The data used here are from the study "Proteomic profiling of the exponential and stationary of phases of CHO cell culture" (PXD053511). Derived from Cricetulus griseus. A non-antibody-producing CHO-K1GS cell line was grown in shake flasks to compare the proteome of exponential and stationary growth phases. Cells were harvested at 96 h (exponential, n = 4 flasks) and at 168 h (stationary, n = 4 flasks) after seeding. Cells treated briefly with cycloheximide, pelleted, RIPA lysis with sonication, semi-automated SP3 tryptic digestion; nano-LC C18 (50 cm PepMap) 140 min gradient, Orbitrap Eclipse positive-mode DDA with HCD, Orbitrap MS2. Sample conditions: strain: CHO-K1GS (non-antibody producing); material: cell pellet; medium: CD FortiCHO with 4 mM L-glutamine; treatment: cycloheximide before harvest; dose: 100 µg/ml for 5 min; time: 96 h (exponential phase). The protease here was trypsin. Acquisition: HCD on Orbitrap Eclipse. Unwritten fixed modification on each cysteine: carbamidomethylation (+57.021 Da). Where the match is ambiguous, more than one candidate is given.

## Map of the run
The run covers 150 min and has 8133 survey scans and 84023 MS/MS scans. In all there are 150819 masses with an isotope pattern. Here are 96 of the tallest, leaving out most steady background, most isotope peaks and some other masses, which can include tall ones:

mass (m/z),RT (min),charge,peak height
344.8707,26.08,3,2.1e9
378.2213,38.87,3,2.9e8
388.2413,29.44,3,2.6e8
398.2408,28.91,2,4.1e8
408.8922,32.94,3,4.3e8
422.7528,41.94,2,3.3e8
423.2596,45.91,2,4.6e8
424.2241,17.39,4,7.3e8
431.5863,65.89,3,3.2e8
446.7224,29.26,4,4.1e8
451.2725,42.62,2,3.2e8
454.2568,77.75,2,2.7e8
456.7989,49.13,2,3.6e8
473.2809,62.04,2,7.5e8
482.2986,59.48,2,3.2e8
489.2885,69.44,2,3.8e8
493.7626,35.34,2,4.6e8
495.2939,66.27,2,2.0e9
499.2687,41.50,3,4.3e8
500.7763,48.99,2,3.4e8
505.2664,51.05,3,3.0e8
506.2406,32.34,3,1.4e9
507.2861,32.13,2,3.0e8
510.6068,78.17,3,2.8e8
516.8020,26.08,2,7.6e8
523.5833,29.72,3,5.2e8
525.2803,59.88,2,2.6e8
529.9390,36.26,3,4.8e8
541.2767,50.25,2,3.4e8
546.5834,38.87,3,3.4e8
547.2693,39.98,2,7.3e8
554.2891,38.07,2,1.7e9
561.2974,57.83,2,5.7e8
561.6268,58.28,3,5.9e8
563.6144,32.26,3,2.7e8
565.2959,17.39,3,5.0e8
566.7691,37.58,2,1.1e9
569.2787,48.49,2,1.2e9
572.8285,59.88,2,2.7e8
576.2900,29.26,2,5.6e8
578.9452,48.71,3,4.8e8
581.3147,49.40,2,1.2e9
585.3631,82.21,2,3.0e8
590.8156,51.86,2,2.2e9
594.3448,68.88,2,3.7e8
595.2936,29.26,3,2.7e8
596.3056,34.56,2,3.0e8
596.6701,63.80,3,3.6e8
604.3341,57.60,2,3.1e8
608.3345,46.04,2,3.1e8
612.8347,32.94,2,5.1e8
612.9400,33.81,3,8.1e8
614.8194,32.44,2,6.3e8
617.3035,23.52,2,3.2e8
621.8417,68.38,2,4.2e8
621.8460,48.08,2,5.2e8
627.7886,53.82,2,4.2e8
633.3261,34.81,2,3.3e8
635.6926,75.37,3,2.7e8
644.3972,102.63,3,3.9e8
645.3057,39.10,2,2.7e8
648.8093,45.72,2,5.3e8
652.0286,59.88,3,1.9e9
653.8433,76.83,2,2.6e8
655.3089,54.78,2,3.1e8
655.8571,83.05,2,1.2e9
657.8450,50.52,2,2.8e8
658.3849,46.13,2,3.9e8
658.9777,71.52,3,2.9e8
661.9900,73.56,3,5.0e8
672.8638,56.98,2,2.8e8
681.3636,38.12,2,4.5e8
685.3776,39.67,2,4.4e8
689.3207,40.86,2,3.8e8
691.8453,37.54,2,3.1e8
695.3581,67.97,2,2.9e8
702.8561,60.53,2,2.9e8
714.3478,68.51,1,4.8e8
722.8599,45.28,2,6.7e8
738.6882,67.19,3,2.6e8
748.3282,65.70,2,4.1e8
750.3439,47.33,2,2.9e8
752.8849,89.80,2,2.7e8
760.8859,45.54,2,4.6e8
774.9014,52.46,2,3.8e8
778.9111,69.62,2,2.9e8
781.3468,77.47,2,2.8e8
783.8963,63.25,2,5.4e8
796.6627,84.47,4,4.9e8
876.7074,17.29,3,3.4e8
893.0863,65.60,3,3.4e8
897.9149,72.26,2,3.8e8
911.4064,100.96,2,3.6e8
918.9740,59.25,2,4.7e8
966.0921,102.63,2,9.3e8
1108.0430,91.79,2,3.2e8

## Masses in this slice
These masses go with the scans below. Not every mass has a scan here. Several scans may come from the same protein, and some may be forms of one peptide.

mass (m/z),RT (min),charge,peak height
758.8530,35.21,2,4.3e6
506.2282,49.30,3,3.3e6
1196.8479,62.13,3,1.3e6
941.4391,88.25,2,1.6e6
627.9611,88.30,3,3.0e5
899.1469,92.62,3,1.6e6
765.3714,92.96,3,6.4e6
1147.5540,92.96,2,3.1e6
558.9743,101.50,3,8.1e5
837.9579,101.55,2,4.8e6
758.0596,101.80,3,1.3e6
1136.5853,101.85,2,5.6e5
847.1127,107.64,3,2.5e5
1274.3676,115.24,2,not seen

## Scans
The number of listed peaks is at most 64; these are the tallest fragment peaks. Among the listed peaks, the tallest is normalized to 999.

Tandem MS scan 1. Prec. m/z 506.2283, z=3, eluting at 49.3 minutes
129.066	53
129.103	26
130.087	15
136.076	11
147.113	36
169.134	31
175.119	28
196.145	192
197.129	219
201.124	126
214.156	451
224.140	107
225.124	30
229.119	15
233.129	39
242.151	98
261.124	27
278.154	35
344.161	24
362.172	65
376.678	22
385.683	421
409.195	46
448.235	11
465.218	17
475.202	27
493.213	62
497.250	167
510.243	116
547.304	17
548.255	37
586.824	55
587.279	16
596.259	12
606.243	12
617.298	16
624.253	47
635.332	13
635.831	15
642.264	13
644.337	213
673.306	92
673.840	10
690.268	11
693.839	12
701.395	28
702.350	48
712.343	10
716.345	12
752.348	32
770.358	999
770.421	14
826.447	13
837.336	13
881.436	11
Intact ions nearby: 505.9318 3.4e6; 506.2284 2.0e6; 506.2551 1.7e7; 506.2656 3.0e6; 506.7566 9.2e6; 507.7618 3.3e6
Peptide matches: no peptide assigned

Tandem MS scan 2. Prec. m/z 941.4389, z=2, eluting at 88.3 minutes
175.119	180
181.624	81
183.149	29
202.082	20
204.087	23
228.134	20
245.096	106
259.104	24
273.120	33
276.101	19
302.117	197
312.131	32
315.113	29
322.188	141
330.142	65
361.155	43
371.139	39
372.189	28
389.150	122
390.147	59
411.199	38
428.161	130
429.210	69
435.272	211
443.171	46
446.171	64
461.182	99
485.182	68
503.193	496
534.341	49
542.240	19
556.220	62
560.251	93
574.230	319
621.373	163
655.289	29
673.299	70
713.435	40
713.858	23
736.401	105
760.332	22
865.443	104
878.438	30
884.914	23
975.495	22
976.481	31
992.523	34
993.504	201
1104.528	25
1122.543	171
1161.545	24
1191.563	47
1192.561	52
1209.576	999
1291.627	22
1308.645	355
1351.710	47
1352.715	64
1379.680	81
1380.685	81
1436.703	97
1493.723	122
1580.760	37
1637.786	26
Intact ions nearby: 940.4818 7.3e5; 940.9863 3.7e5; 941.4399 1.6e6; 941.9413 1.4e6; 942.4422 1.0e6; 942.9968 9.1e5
Peptide matches:
- [+42.0106]-AMGSGGAVSEQEDSVLFR	almost certain
Assignments: 175.119 [y1] | 322.188 [y2] | 435.272 [y3] | 534.341 [y4] | 621.373 [y5] | 736.401 [y6] | 865.443 [y7] | 993.504 [y8] | 1122.543 [y9] | 1209.576 [y10] | 1308.645 [y11] | 1379.680 [y12] | 1436.703 [y13] | 1493.723 [y14] | 1580.760 [y15] | 1637.786 [y16] | 884.914 [y17++] | 245.096 [b2] | 302.117 [b3] | 389.150 [b4] | 446.171 [b5] | 503.193 [b6] | 574.230 [b7] | 673.299 [b8] | 760.332 [b9] | 975.495 [y8-H2O] | 976.481 [y8-NH3] | 1104.528 [y9-H2O] | 1191.563 [y10-H2O] | 1192.561 [y10-NH3] | 1291.627 [y11-NH3] | 371.139 [b4-H2O] | 428.161 [b5-H2O] | 485.182 [b6-H2O] | 556.220 [b7-H2O] | 655.289 [b8-H2O] | 361.155 [a4] | 202.082 [internal GSG] | 228.134 [internal GAV] | 259.104 [internal GSGG] | 273.120 [internal SGGA] | 276.101 [internal MGS] | 1380.685 [y12 isotope]

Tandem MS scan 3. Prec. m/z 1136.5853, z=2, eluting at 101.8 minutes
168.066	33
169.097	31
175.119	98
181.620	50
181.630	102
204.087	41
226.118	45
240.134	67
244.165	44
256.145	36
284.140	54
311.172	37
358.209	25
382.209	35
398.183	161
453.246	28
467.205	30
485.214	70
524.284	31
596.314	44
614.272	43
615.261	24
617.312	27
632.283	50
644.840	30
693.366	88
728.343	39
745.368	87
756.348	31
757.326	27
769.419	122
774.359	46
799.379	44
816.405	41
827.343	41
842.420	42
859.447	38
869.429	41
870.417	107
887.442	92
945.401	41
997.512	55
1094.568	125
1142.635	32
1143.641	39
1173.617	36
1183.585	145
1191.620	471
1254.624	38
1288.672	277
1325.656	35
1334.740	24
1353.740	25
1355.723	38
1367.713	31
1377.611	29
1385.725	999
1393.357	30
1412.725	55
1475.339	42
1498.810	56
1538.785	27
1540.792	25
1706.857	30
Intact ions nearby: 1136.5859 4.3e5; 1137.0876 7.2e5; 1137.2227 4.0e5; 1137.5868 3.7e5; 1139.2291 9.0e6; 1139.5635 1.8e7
Peptide matches:
- AAPWNSFLPPPPPMPGSGLGPGK	highly likely
Assignments: 358.209 [y4] | 769.419 [y9] | 997.512 [y11] | 1094.568 [y12] | 1191.620 [y13] | 596.314 [y13++] | 1288.672 [y14] | 644.840 [y14++] | 1385.725 [y15] | 693.366 [y15++] | 1498.810 [y16] | 240.134 [b3] | 774.359 [b7] | 887.442 [b8] | 1173.617 [y13-H2O] | 1367.713 [y15-H2O] | 756.348 [b7-H2O] | 757.326 [b7-NH3] | 869.429 [b8-H2O] | 870.417 [b8-NH3] | 859.447 [a8] | 169.097 [internal AP] | 256.145 [internal PW-CO] | 284.140 [internal PW] | 398.183 [internal PWN] | 485.214 [internal PWNS] | 617.312 [internal PPPPPM] | 632.283 [internal PWNSF] | 745.368 [internal PWNSFL]

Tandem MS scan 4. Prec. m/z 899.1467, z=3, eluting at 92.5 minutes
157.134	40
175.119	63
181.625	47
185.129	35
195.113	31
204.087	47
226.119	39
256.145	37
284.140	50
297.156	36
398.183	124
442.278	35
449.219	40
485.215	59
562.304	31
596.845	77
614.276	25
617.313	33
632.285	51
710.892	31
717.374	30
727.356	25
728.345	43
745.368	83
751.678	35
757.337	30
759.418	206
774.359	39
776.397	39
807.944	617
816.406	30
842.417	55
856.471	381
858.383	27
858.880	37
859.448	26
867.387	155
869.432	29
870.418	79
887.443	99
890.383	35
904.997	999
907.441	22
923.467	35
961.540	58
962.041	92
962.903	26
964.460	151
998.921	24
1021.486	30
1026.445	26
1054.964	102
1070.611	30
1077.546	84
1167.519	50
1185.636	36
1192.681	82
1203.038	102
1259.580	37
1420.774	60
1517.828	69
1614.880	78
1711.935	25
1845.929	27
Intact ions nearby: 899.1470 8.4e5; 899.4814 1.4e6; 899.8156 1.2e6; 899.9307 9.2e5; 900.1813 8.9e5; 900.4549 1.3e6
Relative to scan 3, the neutral mass is about 423.26 Da heavier. Shared peaks include scan 3's b7 and b8. Shifted by that mass, divided by the ion's charge: that scan's y9 to 1192.681 (y13 here), y11 to 1420.774 (y15 here), y12 to 1517.828 (y16 here), y13 to 1614.880 (y17 here), y13++ to 807.944 (y17++ here).
Peptide matches:
- AAPWNSFLPPPPPMPGSGLGPGKPGLR	highly likely
Assignments: 175.119 [y1] | 442.278 [y4] | 1192.681 [y13] | 596.845 [y13++] | 1420.774 [y15] | 710.892 [y15++] | 1517.828 [y16] | 759.418 [y16++] | 1614.880 [y17] | 807.944 [y17++] | 1711.935 [y18] | 856.471 [y18++] | 904.997 [y19++] | 961.540 [y20++] | 774.359 [b7] | 887.443 [b8] | 757.337 [b7-NH3] | 869.432 [b8-H2O] | 870.418 [b8-NH3] | 859.448 [a8] | 195.113 [internal PP] | 256.145 [internal PW-CO] | 284.140 [internal PW] | 398.183 [internal PWN] | 485.215 [internal PWNS] | 617.313 [internal PPPPPM] | 632.285 [internal PWNSF] | 745.368 [internal PWNSFL] | 962.041 [y20++ isotope]

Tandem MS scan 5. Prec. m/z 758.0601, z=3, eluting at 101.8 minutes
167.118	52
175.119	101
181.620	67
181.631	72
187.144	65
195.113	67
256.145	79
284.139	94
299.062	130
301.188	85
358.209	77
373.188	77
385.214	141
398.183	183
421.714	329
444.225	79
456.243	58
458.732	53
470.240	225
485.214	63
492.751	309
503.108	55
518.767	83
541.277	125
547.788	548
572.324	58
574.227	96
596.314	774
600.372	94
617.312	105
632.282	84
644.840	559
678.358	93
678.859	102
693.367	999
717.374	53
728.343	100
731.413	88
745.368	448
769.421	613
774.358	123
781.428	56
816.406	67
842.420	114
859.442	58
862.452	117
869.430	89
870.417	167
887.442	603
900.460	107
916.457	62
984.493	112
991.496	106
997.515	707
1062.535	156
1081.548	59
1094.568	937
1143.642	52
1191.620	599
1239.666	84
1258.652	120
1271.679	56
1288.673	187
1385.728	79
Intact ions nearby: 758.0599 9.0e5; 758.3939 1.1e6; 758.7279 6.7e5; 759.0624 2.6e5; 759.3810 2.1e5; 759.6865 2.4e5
The same neutral mass as scan 3, in a different charge state and at about the same time. The peaks in common include scan 3's y11, y12, y13, y13++, y14, y14++, y15 and y15++.
Peptide matches:
- AAPWNSFLPPPPPMPGSGLGPGK	highly likely
Assignments: 301.188 [y3] | 358.209 [y4] | 769.421 [y9] | 385.214 [y9++] | 900.460 [y10] | 997.515 [y11] | 1094.568 [y12] | 547.788 [y12++] | 1191.620 [y13] | 596.314 [y13++] | 1288.673 [y14] | 644.840 [y14++] | 1385.728 [y15] | 693.367 [y15++] | 774.358 [b7] | 887.442 [b8] | 984.493 [b9] | 1081.548 [b10] | 256.145 [y6-NH3++] | 869.430 [b8-H2O] | 870.417 [b8-NH3] | 859.442 [a8] | 167.118 [internal PP-CO] | 195.113 [internal PP] | 284.139 [internal PW] | 398.183 [internal PWN] | 485.214 [internal PWNS] | 617.312 [internal PPPPPM] | 632.282 [internal PWNSF] | 745.368 [internal PWNSFL]

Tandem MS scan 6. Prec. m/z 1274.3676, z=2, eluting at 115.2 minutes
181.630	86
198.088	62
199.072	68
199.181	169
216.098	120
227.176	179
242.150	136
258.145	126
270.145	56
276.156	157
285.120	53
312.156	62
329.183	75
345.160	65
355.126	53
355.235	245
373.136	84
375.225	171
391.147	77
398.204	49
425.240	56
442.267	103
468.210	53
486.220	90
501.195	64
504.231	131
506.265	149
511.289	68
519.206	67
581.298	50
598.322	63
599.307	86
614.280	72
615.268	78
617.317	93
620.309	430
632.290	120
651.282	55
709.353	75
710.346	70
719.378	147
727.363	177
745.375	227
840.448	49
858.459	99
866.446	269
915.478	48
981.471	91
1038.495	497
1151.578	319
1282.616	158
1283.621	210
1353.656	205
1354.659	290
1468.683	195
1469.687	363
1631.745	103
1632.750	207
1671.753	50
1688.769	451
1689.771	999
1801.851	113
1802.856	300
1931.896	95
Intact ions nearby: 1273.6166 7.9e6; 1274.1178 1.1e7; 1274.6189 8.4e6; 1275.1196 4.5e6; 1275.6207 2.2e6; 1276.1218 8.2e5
Peptide matches: no reliable match
Some peaks fit a peptide that may have been co-isolated: ILQSSSEIGYDAMLGDFVNMVEK (2+), giving 227.176 [b2] | 276.156 [y2] | 355.235 [b3] | 375.225 [y3] | 442.267 [b4] | 506.265 [y4] | 620.309 [y5] | 719.378 [y6] | 745.375 [b7] | 858.459 [b8] | 866.446 [y7] | 915.478 [b9] | 981.471 [y8] | 1038.495 [y9] | 1151.578 [y10] | 1282.616 [y11] | 1353.656 [y12] | 1468.683 [y13] | 1631.745 [y14] | 1688.769 [y15] | 1801.851 [y16]

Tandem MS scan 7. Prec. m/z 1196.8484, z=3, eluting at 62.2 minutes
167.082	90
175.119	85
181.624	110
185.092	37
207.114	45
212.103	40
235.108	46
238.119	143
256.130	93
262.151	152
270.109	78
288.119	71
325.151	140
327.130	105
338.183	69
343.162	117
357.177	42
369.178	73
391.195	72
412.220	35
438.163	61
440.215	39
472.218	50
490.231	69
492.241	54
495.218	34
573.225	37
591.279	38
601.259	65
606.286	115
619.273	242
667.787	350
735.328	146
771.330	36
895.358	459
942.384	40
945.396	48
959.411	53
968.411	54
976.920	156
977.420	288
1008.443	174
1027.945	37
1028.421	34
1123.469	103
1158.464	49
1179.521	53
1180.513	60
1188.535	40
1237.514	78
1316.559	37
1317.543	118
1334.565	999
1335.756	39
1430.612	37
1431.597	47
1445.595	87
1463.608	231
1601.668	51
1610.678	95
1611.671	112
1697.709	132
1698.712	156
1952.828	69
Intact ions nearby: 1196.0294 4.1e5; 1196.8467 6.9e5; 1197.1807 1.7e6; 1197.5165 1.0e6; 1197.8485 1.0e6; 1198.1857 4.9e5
Peptide matches:
- GETVTNDNQSESSVSTPSASFEPNDICENTESR	almost certain
Assignments: 175.119 [y1] | 262.151 [y2] | 391.195 [y3] | 492.241 [y4] | 606.286 [y5] | 735.328 [y6] | 895.358 [y7] | 1008.443 [y8] | 1123.469 [y9] | 1237.514 [y10] | 1334.565 [y11] | 667.787 [y11++] | 1463.608 [y12] | 1610.678 [y13] | 1697.709 [y14] | 1952.828 [y17] | 976.920 [y17++] | 1601.668 [y29++] | 288.119 [b3] | 959.411 [b9] | 1316.559 [y11-H2O] | 1317.543 [y11-NH3] | 1445.595 [y12-H2O] | 968.411 [y17-NH3++] | 270.109 [b3-H2O] | 369.178 [b4-H2O] | 942.384 [b9-NH3] | 1028.421 [b10-H2O] | 1158.464 [b11-NH3] | 1430.612 [b14-H2O] | 1431.597 [b14-NH3] | 167.082 [internal PS-H2O] | 185.092 [internal PS] | 207.114 [internal SF-CO] | 212.103 [internal PN] | 235.108 [internal SF] | 238.119 [internal PSA-H2O] | 256.130 [internal PSA] | 327.130 [internal PND] | 343.162 [internal NDI] | 357.177 [internal TPSA] | 440.215 [internal PNDI] | 490.231 [internal PSASF] | 619.273 [internal PSASFE] | 977.420 [y17++ isotope] | 1611.671 [y13 isotope] | 1698.712 [y14 isotope]

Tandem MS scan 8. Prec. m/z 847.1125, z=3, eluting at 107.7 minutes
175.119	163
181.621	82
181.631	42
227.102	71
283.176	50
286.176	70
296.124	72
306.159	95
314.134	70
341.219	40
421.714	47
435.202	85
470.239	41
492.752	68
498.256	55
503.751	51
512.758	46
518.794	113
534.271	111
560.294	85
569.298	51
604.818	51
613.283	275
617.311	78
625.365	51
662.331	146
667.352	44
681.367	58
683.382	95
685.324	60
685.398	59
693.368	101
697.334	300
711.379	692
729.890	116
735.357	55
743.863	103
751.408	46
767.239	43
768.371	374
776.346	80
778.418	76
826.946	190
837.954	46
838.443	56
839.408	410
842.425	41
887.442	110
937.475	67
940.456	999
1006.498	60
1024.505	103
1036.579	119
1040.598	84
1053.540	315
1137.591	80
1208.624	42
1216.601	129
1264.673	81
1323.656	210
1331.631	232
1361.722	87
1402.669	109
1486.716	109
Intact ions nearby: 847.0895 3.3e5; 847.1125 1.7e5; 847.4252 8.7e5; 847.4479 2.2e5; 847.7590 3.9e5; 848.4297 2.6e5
Against scan 4, this peptide measures about 156.10 Da lighter. The peaks in common include that scan's b8. Shifted by that mass, divided by the ion's charge: that scan's y4 to 286.176 (y3 here), y13 to 1036.579 (y12 here), y13++ to 518.794 (y12++ here), y15 to 1264.673 (y14 here), y16 to 1361.722 (y15 here).
Peptide matches:
- AAPWNSFLPPPPPMPGSGLGPGKPGL	highly likely
Assignments: 286.176 [y3] | 625.365 [y7] | 1036.579 [y12] | 518.794 [y12++] | 1264.673 [y14] | 1361.722 [y15] | 681.367 [y15++] | 729.890 [y16++] | 778.418 [y17++] | 826.946 [y18++] | 887.442 [b8] | 1486.716 [b14-NH3]

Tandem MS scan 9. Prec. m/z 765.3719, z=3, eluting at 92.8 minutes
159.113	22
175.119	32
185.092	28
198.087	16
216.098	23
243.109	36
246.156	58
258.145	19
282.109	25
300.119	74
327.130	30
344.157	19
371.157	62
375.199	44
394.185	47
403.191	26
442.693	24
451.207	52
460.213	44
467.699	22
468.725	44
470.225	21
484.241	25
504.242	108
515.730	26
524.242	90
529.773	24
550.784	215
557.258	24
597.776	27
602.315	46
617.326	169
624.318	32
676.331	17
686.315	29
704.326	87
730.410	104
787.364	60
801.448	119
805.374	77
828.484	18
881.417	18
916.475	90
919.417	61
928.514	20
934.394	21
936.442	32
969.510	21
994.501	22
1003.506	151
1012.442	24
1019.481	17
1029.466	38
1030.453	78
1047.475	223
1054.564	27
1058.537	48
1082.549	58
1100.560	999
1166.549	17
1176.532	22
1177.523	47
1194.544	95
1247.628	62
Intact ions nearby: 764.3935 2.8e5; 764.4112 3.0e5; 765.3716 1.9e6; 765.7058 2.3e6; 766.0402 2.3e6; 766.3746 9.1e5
Peptide matches:
- LPDGSSFTNQFPSDALLEEAR	almost certain
Assignments: 175.119 [y1] | 246.156 [y2] | 375.199 [y3] | 504.242 [y4] | 617.326 [y5] | 730.410 [y6] | 801.448 [y7] | 916.475 [y8] | 1003.506 [y9] | 1100.560 [y10] | 550.784 [y10++] | 1247.628 [y11] | 624.318 [y11++] | 470.225 [b5] | 557.258 [b6] | 704.326 [b7] | 805.374 [b8] | 919.417 [b9] | 1047.475 [b10] | 1194.544 [b11] | 1082.549 [y10-H2O] | 686.315 [b7-H2O] | 787.364 [b8-H2O] | 1029.466 [b10-H2O] | 1030.453 [b10-NH3] | 1176.532 [b11-H2O] | 1177.523 [b11-NH3] | 676.331 [a7] | 1019.481 [a10] | 1166.549 [a11] | 185.092 [internal PS] | 198.087 [internal TN-H2O] | 216.098 [internal TN] | 243.109 [internal NQ] | 282.109 [internal PSD-H2O] | 300.119 [internal PSD] | 344.157 [internal TNQ] | 371.157 [internal PSDA] | 484.241 [internal PSDAL]

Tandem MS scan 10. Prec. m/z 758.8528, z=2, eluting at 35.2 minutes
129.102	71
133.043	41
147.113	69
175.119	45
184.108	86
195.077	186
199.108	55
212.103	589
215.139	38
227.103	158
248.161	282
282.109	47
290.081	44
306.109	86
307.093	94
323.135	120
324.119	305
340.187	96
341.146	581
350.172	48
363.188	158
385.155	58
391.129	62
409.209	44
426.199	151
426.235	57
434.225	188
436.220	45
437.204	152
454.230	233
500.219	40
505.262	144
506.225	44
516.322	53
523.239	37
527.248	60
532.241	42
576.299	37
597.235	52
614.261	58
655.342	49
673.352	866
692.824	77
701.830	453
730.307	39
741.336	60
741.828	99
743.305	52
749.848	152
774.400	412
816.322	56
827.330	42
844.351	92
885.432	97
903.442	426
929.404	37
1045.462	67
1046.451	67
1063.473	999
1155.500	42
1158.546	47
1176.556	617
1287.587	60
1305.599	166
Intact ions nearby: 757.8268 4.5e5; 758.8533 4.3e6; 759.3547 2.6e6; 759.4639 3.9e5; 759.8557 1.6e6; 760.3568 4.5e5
Peptide matches:
- NPELCETPAAADTK	almost certain
Assignments: 147.113 [y1] | 248.161 [y2] | 363.188 [y3] | 434.225 [y4] | 505.262 [y5] | 576.299 [y6] | 673.352 [y7] | 774.400 [y8] | 903.442 [y9] | 1063.473 [y10] | 532.241 [y10++] | 1176.556 [y11] | 1305.599 [y12] | 701.830 [y13++] | 212.103 [b2] | 341.146 [b3] | 454.230 [b4] | 614.261 [b5] | 743.305 [b6] | 844.351 [b7] | 129.102 [y1-H2O] | 655.342 [y7-H2O] | 885.432 [y9-H2O] | 1045.462 [y10-H2O] | 1046.451 [y10-NH3] | 523.239 [y10-H2O++] | 1158.546 [y11-H2O] | 1287.587 [y12-H2O] | 692.824 [y13-H2O++] | 195.077 [b2-NH3] | 323.135 [b3-H2O] | 324.119 [b3-NH3] | 436.220 [b4-H2O] | 437.204 [b4-NH3] | 597.235 [b5-NH3] | 827.330 [b7-NH3] | 184.108 [a2] | 426.235 [a4] | 749.848 [precursor-H2O++] | 199.108 [internal TP] | 227.103 [internal PE] | 290.081 [internal CE] | 340.187 [internal PEL] | 391.129 [internal CET] | 426.199 [internal PAAAD] | 500.219 [internal PELC] | 527.248 [internal PAAADT] | 730.307 [internal PELCET] | 133.043 [C(cam) immonium]

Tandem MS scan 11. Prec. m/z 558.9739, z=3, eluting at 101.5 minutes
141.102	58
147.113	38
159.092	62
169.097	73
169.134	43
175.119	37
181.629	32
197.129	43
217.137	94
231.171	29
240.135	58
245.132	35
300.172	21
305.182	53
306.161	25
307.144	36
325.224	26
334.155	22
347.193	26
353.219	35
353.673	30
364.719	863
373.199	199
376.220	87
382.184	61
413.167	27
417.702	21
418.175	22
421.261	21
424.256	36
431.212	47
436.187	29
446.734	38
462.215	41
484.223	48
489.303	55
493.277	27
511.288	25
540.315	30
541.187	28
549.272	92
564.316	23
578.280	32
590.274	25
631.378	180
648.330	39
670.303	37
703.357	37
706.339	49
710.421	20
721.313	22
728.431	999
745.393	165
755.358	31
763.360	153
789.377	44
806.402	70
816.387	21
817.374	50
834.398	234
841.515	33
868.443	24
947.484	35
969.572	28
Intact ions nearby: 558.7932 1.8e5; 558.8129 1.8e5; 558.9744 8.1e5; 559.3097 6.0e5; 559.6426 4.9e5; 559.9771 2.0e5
Peptide matches:
- MLWFQGAIPAAIASAK	almost certain
Assignments: 147.113 [y1] | 305.182 [y3] | 376.220 [y4] | 489.303 [y5] | 631.378 [y7] | 728.431 [y8] | 364.719 [y8++] | 841.515 [y9] | 421.261 [y9++] | 969.572 [y11] | 245.132 [b2] | 431.212 [b3] | 578.280 [b4] | 706.339 [b5] | 763.360 [b6] | 834.398 [b7] | 947.484 [b8] | 710.421 [y8-H2O] | 540.315 [y12-H2O++] | 816.387 [b7-H2O] | 817.374 [b7-NH3] | 217.137 [a2] | 806.402 [a7] | 141.102 [internal PA-CO] | 169.097 [internal PA] | 240.135 [internal PAA] | 300.172 [internal LW] | 306.161 [internal WF-CO] | 334.155 [internal WF] | 353.219 [internal AIPA] | 424.256 [internal PAAIA] | 462.215 [internal WFQ] | 511.288 [internal PAAIAS] | 159.092 [W immonium]

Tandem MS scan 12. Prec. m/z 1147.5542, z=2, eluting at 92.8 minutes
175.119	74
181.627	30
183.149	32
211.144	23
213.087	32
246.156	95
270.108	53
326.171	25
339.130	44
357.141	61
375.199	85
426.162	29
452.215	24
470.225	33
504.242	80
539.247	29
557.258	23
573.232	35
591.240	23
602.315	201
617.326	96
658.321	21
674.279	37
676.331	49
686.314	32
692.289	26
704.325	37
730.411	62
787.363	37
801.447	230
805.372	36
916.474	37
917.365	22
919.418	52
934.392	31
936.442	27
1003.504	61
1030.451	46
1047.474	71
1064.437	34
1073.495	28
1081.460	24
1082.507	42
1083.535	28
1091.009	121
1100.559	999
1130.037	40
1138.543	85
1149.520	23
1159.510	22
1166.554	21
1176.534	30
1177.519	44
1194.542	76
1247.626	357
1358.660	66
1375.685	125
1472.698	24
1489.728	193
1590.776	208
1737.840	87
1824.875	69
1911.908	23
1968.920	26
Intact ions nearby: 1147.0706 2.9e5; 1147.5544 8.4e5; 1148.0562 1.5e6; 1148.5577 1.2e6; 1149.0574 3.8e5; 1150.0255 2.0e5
Same neutral mass as scan 9, in a different charge state and at about the same time. The peaks in common include that scan's y4, y5, y6, y7, y8, y9, y10 and y11.
Peptide matches:
- LPDGSSFTNQFPSDALLEEAR	almost certain
Assignments: 175.119 [y1] | 246.156 [y2] | 375.199 [y3] | 504.242 [y4] | 617.326 [y5] | 730.411 [y6] | 801.447 [y7] | 916.474 [y8] | 1003.504 [y9] | 1100.559 [y10] | 1247.626 [y11] | 1375.685 [y12] | 1489.728 [y13] | 1590.776 [y14] | 1737.840 [y15] | 1824.875 [y16] | 1911.908 [y17] | 1968.920 [y18] | 1091.009 [y20++] | 211.144 [b2] | 326.171 [b3] | 470.225 [b5] | 557.258 [b6] | 704.325 [b7] | 805.372 [b8] | 919.418 [b9] | 1047.474 [b10] | 1194.542 [b11] | 1083.535 [y10-NH3] | 1358.660 [y12-NH3] | 1472.698 [y13-NH3] | 452.215 [b5-H2O] | 539.247 [b6-H2O] | 686.314 [b7-H2O] | 787.363 [b8-H2O] | 1030.451 [b10-NH3] | 1176.534 [b11-H2O] | 1177.519 [b11-NH3] | 183.149 [a2] | 676.331 [a7] | 1166.554 [a11] | 1138.543 [precursor-H2O++] | 213.087 [internal PD] | 270.108 [internal PDG] | 357.141 [internal PDGS] | 591.240 [internal PDGSSF]

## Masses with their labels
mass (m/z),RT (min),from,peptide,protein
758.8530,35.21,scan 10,NPELCETPAAADTK,Ubxn4
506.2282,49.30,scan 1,no label,-
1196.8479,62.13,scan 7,GETVTNDNQSESSVSTPSASFEPNDICENTESR,Ubxn4
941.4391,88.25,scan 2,[+42.0106]-AMGSGGAVSEQEDSVLFR,Survival motor neuron protein (A0A8C2MJF9)
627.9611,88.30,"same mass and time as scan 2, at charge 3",[+42.0106]-AMGSGGAVSEQEDSVLFR,Survival motor neuron protein (A0A8C2MJF9)
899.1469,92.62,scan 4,AAPWNSFLPPPPPMPGSGLGPGKPGLR,Survival motor neuron protein (A0A8C2MJF9)
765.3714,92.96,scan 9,LPDGSSFTNQFPSDALLEEAR,Ubxn4
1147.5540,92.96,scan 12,LPDGSSFTNQFPSDALLEEAR,Ubxn4
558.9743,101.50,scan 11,MLWFQGAIPAAIASAK,Ubxn4
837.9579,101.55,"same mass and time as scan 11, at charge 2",MLWFQGAIPAAIASAK,Ubxn4
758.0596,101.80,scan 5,AAPWNSFLPPPPPMPGSGLGPGK,Survival motor neuron protein (A0A8C2MJF9)
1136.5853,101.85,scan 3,AAPWNSFLPPPPPMPGSGLGPGK,Survival motor neuron protein (A0A8C2MJF9)
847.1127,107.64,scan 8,AAPWNSFLPPPPPMPGSGLGPGKPGL,Survival motor neuron protein (A0A8C2MJF9)
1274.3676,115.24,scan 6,no label,-

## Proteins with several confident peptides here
- Scans 2, 3, 4, 5 and 8: 4 peptides of Survival motor neuron protein (LOC100756440, A0A8C2MJF9). These scans cover residues 2-19 and 182-208 of its 287 residues.
- Scans 7, 9, 10, 11 and 12: 4 peptides of UBX domain-containing protein 4 (Ubxn4, G3GZQ8). These scans cover residues 1-16, 117-163 and 324-344 of its 506 residues.